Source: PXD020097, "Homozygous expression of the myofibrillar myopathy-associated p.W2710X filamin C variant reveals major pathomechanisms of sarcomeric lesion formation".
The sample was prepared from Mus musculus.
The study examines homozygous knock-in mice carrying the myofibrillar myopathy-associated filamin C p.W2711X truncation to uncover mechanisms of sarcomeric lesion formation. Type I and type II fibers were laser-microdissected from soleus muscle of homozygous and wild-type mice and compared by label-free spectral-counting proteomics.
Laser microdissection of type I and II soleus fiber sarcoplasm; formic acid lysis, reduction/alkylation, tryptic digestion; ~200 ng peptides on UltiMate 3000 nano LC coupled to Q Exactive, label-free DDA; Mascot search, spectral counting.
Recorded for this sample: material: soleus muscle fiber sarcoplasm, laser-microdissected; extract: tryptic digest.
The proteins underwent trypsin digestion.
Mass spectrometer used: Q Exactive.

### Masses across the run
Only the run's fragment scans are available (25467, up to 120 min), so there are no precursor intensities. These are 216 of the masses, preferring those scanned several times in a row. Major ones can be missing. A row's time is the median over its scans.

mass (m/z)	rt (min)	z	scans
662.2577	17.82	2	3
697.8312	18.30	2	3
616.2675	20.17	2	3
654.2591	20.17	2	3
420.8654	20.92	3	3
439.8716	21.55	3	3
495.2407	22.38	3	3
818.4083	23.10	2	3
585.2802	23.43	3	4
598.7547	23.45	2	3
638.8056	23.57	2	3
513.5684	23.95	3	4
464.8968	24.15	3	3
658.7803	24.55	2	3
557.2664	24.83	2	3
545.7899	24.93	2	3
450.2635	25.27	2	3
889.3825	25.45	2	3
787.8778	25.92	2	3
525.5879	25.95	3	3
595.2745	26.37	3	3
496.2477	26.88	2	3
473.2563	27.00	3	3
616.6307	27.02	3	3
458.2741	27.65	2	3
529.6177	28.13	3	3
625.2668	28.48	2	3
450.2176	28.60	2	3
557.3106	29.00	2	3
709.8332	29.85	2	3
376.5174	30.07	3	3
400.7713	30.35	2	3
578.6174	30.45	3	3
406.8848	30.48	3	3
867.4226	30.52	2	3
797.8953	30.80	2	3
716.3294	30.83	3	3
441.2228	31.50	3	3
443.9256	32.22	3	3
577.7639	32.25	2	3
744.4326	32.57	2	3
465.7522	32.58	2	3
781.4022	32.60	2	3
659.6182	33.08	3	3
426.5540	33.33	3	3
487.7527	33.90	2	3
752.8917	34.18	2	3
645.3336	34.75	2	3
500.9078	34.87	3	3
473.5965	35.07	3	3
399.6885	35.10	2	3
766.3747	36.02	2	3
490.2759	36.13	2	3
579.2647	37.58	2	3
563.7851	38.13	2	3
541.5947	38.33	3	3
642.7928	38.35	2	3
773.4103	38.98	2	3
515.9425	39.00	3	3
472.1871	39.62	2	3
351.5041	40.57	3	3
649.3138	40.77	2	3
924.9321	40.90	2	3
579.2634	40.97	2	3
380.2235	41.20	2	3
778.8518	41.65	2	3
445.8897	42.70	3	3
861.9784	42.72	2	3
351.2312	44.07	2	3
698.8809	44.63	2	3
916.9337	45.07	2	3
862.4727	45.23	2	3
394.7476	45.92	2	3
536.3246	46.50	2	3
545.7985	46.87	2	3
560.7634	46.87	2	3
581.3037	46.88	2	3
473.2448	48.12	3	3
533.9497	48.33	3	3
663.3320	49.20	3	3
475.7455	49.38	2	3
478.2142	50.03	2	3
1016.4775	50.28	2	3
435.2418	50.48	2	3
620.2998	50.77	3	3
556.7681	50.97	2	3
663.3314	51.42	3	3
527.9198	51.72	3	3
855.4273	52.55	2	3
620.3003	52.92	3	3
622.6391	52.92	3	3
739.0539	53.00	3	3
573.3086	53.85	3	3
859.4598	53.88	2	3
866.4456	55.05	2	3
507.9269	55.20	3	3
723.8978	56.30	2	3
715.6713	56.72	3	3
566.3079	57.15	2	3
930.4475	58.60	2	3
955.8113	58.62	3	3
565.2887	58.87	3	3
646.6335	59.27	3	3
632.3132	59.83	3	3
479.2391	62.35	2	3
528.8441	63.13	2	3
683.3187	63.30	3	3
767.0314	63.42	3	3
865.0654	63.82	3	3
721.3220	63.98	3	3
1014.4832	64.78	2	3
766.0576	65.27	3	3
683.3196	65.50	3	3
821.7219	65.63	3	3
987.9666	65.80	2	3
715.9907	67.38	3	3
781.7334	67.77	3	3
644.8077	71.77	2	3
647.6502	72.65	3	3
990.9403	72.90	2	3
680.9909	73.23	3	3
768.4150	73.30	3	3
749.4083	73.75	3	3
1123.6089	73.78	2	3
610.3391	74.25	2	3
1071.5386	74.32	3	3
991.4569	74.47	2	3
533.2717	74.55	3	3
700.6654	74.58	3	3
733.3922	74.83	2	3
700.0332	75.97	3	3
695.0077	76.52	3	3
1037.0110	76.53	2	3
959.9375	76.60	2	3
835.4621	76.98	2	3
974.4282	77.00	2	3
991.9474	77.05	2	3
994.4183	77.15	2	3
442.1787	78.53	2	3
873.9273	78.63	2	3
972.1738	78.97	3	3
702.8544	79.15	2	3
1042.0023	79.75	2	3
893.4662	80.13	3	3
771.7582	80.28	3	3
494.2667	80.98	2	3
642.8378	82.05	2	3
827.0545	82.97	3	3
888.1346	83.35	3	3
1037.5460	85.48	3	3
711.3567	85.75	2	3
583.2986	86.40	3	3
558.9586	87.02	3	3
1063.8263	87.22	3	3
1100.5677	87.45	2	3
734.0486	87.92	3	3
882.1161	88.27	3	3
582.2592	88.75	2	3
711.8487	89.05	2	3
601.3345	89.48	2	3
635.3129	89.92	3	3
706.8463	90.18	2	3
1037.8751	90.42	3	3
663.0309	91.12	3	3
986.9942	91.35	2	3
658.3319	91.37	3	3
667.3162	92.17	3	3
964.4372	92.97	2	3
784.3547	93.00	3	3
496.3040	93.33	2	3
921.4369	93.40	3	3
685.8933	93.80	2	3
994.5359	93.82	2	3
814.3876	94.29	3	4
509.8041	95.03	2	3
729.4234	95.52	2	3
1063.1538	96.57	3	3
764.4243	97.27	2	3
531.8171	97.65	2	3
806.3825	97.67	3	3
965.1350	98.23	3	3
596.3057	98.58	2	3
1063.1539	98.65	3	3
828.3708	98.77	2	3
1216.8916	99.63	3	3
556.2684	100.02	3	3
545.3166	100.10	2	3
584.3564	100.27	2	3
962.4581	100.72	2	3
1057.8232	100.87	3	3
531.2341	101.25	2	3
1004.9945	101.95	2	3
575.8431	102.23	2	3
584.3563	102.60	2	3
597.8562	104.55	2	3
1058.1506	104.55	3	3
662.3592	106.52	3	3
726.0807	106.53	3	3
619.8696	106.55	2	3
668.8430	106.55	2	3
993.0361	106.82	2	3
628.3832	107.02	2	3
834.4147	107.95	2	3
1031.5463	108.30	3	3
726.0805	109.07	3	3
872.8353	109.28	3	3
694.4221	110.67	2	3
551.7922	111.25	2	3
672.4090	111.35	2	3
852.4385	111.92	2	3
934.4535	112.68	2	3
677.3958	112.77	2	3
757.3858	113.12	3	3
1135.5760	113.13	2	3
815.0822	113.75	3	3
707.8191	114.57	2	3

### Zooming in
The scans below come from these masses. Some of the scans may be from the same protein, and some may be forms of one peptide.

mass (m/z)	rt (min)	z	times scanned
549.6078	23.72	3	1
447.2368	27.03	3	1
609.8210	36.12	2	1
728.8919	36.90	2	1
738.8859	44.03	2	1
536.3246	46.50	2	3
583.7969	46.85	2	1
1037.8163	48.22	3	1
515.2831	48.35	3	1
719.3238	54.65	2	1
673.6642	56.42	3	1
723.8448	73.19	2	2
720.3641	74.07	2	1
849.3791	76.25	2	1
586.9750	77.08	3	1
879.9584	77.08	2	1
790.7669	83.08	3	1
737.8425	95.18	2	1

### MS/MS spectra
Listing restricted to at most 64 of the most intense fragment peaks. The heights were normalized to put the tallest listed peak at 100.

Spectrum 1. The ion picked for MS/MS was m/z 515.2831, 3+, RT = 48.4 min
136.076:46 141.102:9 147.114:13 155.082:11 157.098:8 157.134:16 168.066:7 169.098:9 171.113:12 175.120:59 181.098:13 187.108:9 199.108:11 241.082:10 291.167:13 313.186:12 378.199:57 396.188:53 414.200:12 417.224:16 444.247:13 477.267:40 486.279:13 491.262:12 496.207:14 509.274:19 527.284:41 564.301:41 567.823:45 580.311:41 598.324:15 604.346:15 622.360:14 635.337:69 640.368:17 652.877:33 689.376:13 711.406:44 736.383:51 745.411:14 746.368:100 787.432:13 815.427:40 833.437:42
Match: IPGTGTLAPTASVSGSK - 0.99
Interpreted peaks:
635.337: y7
378.199: y4
736.383: y8
711.406: b8
833.437: y9
527.284: b6
564.301: y6
477.267: y5
815.427: y9-H2O
640.368: b7
417.224: y9²⁺
622.360: b7-H2O
147.114: y1
291.167: y3
181.098: PT-H2O internal
171.113: PT-CO internal
414.200: PGTGT internal
155.082: PG internal
199.108: PT internal
141.102: AP-CO internal
169.098: AP internal
187.108: SV internal

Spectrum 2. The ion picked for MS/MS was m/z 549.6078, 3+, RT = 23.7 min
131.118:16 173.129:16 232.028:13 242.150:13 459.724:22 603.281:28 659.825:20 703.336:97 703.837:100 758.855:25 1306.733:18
Match: LQSIGTENTEENRR - 0.85
Interpreted peaks:
603.281: y10²⁺
758.855: y13-NH3²⁺
459.724: y7²⁺
659.825: y11²⁺
242.150: b2

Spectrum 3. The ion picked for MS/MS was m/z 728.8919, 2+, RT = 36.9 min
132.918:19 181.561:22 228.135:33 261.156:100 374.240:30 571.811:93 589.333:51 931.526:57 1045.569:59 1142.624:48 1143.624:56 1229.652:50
Match: INSPNSK[Formyl]VNTLNK - 0.90
Interpreted peaks:
261.156: y2
571.811: y10²⁺
1045.569: y9
931.526: y8
1143.624: y10 isotope
589.333: y5
1229.652: y11
1142.624: y10
228.135: b2
374.240: y3

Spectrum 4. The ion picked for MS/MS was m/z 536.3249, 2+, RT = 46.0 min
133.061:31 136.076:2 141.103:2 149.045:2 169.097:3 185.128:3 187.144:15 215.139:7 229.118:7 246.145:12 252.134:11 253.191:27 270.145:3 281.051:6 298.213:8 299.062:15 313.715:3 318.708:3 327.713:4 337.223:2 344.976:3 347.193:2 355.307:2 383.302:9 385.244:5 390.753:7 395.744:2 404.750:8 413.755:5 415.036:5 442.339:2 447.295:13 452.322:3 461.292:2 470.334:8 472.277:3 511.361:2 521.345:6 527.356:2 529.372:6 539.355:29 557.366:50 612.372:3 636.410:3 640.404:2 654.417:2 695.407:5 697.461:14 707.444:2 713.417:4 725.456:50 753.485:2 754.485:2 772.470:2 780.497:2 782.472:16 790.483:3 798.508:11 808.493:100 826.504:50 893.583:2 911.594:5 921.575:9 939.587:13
Match: no confident match

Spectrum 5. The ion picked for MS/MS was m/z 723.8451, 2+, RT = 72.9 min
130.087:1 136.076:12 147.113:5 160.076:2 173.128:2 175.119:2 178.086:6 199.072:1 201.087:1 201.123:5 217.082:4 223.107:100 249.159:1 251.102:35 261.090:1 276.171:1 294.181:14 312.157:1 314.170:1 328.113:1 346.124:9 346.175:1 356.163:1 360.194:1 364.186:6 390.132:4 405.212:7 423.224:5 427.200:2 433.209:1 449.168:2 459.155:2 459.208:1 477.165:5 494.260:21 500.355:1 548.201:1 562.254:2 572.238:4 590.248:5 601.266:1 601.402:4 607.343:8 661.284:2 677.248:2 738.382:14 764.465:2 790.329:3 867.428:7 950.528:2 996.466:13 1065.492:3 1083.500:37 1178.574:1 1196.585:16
Match: SYLSEEMIAEFK - 0.99
Interpreted peaks:
223.107: a2
1083.500: y9
251.102: b2
494.260: y4
1196.585: y10
294.181: y2
738.382: y6
996.466: y8
136.076: imm. Y
346.124: SEE internal
607.343: y5
867.428: y7
405.212: y3-H2O
364.186: b3
423.224: y3
477.165: SEEM internal
201.123: LS internal
147.113: y1
217.082: SE internal
390.132: EEM internal
1065.492: y9-H2O
173.128: LS-CO internal
562.254: b5-H2O
1178.574: y10-H2O
314.170: IAE internal
201.087: AE internal
346.175: b3-H2O
459.208: LSEE internal
276.171: y2-H2O
261.090: EM internal
328.113: SEE-H2O internal
130.087: y1-NH3
433.209: b4-H2O
199.072: SE-H2O internal

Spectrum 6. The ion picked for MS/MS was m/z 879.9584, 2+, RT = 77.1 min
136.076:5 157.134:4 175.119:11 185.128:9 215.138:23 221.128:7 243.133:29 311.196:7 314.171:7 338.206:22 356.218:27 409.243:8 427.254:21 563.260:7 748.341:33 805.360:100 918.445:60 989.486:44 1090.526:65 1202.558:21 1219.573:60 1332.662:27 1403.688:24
Match: ELLALETALGGQC[Carbamidomethyl]VER - 0.99
Interpreted peaks:
805.360: y7
1090.526: y10
918.445: y8
1219.573: y11
989.486: y9
748.341: y6
243.133: b2
1332.662: y12
356.218: b3
1403.688: y13
215.138: a2
338.206: b3-H2O
427.254: b4
175.119: y1
185.128: LA internal
409.243: b4-H2O
563.260: y4
314.171: ALE internal
157.134: LA-CO internal

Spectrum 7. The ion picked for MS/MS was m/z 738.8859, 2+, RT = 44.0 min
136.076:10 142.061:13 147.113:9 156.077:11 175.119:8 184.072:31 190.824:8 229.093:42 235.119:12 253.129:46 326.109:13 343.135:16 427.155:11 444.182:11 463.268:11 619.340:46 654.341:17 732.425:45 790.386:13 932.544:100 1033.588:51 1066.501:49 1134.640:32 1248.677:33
Match: [Carbamidomethyl]-GNNTTSLLSQSVAK - 0.45
Interpreted peaks:
932.544: y9
1033.588: y10
619.340: y6
732.425: y7
229.093: b2
1248.677: y12
1134.640: y11
343.135: b3
326.109: b3-NH3
444.182: b4
427.155: b4-NH3
147.113: y1

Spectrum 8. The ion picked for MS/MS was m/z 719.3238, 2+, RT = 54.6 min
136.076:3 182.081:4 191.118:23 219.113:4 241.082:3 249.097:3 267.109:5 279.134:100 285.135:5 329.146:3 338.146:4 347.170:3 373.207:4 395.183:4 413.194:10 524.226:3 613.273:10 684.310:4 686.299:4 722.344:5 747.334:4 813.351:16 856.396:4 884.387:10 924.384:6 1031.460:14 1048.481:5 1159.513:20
Match: AFQEAAEHFQPY - 0.99
Interpreted peaks:
279.134: y2
191.118: a2
1159.513: b10
1031.460: b9
884.387: b8
413.194: HFQ internal
285.135: HF internal
267.109: EH internal
856.396: a8
219.113: b2
182.081: y1
338.146: AEH internal
747.334: b7
347.170: b3
136.076: imm. Y
249.097: EH-H2O internal
329.146: QEA internal

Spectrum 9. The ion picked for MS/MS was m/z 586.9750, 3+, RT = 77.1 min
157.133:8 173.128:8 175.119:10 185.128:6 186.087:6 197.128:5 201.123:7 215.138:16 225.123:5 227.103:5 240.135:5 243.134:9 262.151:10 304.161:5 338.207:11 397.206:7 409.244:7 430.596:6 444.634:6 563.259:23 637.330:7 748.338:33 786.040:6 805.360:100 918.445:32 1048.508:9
Same neutral mass as scan 6, at another charge and at about the same time. Shared peaks include that scan's b2, y1, y4, y6, y7 and y8.
Match: ELLALETALGGQC[Carbamidomethyl]VER - 0.90
Interpreted peaks:
805.360: y7
748.338: y6
918.445: y8
563.259: y4
215.138: a2
338.207: b3-H2O
175.119: y1
243.134: b2
157.133: LA-CO internal
409.244: b4-H2O
186.087: GQ internal
185.128: LA internal
225.123: b2-H2O
304.161: y2

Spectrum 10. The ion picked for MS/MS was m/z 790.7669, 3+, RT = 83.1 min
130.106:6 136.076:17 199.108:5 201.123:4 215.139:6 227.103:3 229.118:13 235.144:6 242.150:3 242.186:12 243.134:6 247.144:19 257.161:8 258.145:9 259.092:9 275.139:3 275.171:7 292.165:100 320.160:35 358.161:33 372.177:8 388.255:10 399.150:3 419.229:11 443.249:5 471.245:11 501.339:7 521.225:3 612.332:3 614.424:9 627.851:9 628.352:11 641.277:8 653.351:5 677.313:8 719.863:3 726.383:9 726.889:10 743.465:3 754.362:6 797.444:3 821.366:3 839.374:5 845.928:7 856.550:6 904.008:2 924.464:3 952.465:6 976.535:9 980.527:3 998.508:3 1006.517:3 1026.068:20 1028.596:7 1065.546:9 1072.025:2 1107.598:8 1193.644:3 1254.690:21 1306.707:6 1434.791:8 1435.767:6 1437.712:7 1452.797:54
Match: [Carbamidomethyl]-VYVEELKPTPEGDLEILLQK - 0.85
Interpreted peaks:
292.165: a2
1452.797: y13
320.160: b2
358.161: VEE internal
1254.690: y11
1026.068: y18²⁺
136.076: imm. Y
229.118: VE internal
242.186: LK internal
419.229: b3
628.352: y11²⁺ isotope
471.245: VEEL internal
388.255: y3
258.145: y2-NH3
259.092: EE internal
614.424: y5
976.535: y17²⁺
627.851: y11²⁺
677.313: b5
257.161: y2-H2O
641.277: PEGDLE internal
1434.791: y13-H2O
372.177: EEL internal
1107.598: y19²⁺
1028.596: y9
501.339: y4
275.171: y2
243.134: EL internal
215.139: EL-CO internal
1435.767: y13-NH3
856.550: y7
199.108: PT internal
201.123: VE-CO internal
399.150: PEGD internal
743.465: y6
227.103: PE internal
521.225: YVEE internal
242.150: LQ internal

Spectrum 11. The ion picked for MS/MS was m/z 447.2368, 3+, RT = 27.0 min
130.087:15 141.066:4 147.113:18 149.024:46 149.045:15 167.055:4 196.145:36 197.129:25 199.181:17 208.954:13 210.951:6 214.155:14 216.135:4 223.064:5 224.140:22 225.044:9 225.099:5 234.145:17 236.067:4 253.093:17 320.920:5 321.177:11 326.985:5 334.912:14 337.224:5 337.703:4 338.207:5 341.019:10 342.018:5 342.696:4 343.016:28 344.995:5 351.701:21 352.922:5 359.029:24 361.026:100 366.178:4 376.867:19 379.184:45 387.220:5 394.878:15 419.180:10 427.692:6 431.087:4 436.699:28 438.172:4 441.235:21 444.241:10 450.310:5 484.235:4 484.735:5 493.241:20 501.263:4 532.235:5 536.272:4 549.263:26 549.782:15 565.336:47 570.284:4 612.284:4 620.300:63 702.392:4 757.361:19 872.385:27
Match: QLLLDHANNSSK - 0.99
Interpreted peaks:
620.300: y6
565.336: b5-H2O
379.184: y7²⁺
436.699: y8²⁺
872.385: y8
549.263: y5
224.140: b2-H2O
441.235: prec-H2O³⁺
351.701: b6-H2O²⁺
493.241: y9²⁺
757.361: y7
147.113: y1
234.145: y2
253.093: DH internal
549.782: y10²⁺
130.087: y1-NH3
214.155: a2
321.177: y3
444.241: b8-H2O²⁺
427.692: y8-H2O²⁺
337.224: b3-H2O
450.310: b4-H2O
532.235: y5-NH3
387.220: b7-H2O²⁺
225.099: DH-CO internal
338.207: b3-NH3
366.178: LDH internal
702.392: b6-H2O
216.135: y2-H2O
501.263: b9-H2O²⁺
484.235: y9-H2O²⁺
438.172: DHAN internal

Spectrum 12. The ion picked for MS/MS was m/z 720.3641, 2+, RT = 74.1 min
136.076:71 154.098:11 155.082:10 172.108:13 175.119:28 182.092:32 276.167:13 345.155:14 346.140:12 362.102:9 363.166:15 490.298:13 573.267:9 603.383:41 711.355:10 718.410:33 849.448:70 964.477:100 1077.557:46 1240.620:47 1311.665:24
Match: QAYLDMDLTLTR - 0.99
Interpreted peaks:
964.477: y8
136.076: imm. Y
849.448: y7
1240.620: y10
1077.557: y9
603.383: y5
718.410: y6
182.092: b2-H2O
175.119: y1
1311.665: y11
363.166: b3
345.155: b3-H2O
276.167: y2
490.298: y4
172.108: a2
346.140: b3-NH3
711.355: prec-H2O²⁺
573.267: b5-H2O
362.102: DMD internal

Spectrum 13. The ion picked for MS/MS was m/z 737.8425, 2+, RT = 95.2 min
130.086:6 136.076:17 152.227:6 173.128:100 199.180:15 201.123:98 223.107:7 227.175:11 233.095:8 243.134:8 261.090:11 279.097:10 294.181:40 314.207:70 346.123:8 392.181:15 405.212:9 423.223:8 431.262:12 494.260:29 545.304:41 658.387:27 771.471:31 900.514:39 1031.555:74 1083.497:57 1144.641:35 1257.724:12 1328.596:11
Compared with scan 5, the neutral mass is about 27.99 Da heavier. Shared peaks include that scan's y2, y3, y4 and y9. Moved by the same mass: scan 5's b2 to 279.097, b3 to 392.181.
Match: [Formyl]-SYLSEEMIAEFK - 0.80; S[Formyl]YLSEEMIAEFK - 0.05
The site of the modification is ambiguous.
Interpreted peaks (first sequence):
1083.497: y9
294.181: y2
494.260: y4
136.076: imm. Y
392.181: b3
261.090: b2-H2O
279.097: b2
405.212: y3-H2O
423.223: y3
346.123: SEE internal
130.086: y1-NH3

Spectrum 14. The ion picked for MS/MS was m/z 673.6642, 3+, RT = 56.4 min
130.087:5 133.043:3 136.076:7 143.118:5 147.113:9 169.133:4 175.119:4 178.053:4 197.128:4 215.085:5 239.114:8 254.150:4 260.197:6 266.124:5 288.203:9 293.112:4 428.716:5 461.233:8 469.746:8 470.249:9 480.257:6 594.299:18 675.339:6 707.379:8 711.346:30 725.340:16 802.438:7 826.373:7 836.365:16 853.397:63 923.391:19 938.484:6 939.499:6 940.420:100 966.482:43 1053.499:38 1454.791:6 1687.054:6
Match: GAMITHQNIINDC[Carbamidomethyl]SGFIK - 0.90
Interpreted peaks:
940.420: y8
853.397: b8
966.482: b9
1053.499: y9
711.346: y6
923.391: y8-NH3
836.365: b8-NH3
147.113: y1
239.114: TH internal
826.373: y7
260.197: y2
480.257: ITHQ internal
938.484: a9
130.087: y1-NH3
266.124: HQ internal
133.043: imm. C(cam)

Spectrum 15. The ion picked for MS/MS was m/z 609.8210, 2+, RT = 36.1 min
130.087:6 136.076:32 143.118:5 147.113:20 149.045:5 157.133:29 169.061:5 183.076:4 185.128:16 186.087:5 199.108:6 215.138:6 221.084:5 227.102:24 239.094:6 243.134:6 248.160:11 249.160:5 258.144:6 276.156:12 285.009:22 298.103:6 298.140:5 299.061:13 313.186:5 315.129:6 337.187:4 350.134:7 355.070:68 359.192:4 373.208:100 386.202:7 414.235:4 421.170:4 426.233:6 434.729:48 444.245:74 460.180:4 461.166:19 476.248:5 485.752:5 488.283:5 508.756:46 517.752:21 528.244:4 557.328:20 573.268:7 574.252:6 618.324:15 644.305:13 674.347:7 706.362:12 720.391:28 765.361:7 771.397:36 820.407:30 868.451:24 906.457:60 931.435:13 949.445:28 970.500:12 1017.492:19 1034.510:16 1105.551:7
Match: LAQGEYIAPEK - 0.99
Interpreted peaks:
373.208: y3
444.245: y4
906.457: y8
508.756: y9-H2O²⁺
136.076: imm. Y
157.133: a2
720.391: y6
227.102: PE internal
147.113: y1
557.328: y5
1017.492: y9-NH3
1034.510: y9
185.128: b2
644.305: b6-H2O
276.156: y2
350.134: GEY internal
1105.551: y10
199.108: PE-CO internal
130.087: y1-NH3
426.233: y4-H2O
258.144: y2-H2O
315.129: QGE internal
313.186: b3
186.087: QG internal
298.140: APE internal

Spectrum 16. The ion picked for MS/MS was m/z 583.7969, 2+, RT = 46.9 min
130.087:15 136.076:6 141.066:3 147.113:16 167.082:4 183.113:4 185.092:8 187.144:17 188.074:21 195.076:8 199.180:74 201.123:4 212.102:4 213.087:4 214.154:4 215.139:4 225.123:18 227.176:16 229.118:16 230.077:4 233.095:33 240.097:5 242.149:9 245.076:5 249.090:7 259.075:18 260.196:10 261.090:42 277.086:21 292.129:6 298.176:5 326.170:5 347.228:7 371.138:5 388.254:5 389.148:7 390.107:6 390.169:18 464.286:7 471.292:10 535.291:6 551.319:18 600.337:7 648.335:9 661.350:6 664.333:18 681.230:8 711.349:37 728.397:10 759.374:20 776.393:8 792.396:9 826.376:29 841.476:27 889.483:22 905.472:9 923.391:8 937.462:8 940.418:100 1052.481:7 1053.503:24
Against scan 14, this peptide measures about 852.39 Da lighter. The peaks in common include that scan's y1, y2, y6, y7, y8 and y9.
Match: IINDC[Carbamidomethyl]SGFIK - 0.99
Interpreted peaks:
940.418: y8
199.180: a2
711.349: y6
826.376: y7
1053.503: y9
551.319: y5
227.176: b2
147.113: y1
130.087: y1-NH3
260.196: y2
923.391: y8-NH3
464.286: y4
390.107: NDC[Carbamidomethyl] internal
292.129: SGF internal
230.077: ND internal

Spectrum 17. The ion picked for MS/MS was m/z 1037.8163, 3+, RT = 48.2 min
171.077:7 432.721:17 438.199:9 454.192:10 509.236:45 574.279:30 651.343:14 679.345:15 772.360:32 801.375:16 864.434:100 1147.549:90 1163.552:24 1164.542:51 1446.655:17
Match: not identified

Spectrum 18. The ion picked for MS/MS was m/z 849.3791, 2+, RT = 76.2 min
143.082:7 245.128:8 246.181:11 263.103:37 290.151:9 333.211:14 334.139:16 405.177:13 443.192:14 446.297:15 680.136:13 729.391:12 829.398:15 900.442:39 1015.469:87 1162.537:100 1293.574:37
Match: AAFDMFDAD[Dehydrated]GGGDISVK - 0.45; AAFDMFDADGGGD[Dehydrated]ISVK - 0.45
The site of the modification is ambiguous.
Interpreted peaks (first sequence):
1162.537: y12
1015.469: y11
900.442: y10
1293.574: y13
263.103: FD internal
334.139: AFD internal
829.398: y9
446.297: y4
333.211: y3
405.177: b4
246.181: y2
290.151: b3
143.082: b2

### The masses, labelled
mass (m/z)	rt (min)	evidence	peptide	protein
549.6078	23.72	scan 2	LQSIGTENTEENRR	Aldoa
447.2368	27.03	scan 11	QLLLDHANNSSK	Hadha
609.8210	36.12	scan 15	LAQGEYIAPEK	Acsl1 (or a close relative)
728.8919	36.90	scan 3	INSPNSK[Formyl]VNTLNK	Hadha
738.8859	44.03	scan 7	[Carbamidomethyl]-GNNTTSLLSQSVAK (only a guess)	Uqcrc2, if the peptide is right
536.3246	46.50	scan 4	no label	-
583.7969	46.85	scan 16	IINDC[Carbamidomethyl]SGFIK	Acsl1
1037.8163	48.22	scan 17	no label	-
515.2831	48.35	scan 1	IPGTGTLAPTASVSGSK	Rtn2
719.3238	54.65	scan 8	AFQEAAEHFQPY	Casq2
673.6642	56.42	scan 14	GAMITHQNIINDC[Carbamidomethyl]SGFIK	Acsl1
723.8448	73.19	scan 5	SYLSEEMIAEFK	Tnnc2
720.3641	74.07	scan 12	QAYLDMDLTLTR	Rtn2
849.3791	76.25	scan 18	AAFDMFDAD[Dehydrated]GGGDISVK (site uncertain)	Tnnc2
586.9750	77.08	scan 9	ELLALETALGGQC[Carbamidomethyl]VER	Tcap
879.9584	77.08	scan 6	ELLALETALGGQC[Carbamidomethyl]VER	Tcap
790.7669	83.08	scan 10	[Carbamidomethyl]-VYVEELKPTPEGDLEILLQK	LGB of Bos taurus, a contaminant
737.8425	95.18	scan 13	[Formyl]-SYLSEEMIAEFK (site uncertain)	Tnnc2

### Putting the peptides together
- Scans 1 and 12: 2 peptides of Reticulon-2 (Rtn2, O70622). These scans cover residues 341-352 and 451-467 of its 471 residues.
- Scans 3 and 11: 2 peptides of Trifunctional enzyme subunit alpha, mitochondrial (Hadha, Q8BMS1). These scans cover residues 54-66 and 748-759 of its 763 residues.
- Scans 5, 13 and 18: 2 peptides of Troponin C, skeletal muscle (Tnnc2, P20801). These scans cover residues 10-38 of its 160 residues.
- Scans 14, 15 and 16: 3 peptides of Long-chain-fatty-acid--CoA ligase 1 (Acsl1, P41216). These scans cover residues 286-303 and 563-573 of its 699 residues. 1 of the peptides could also come from a close relative.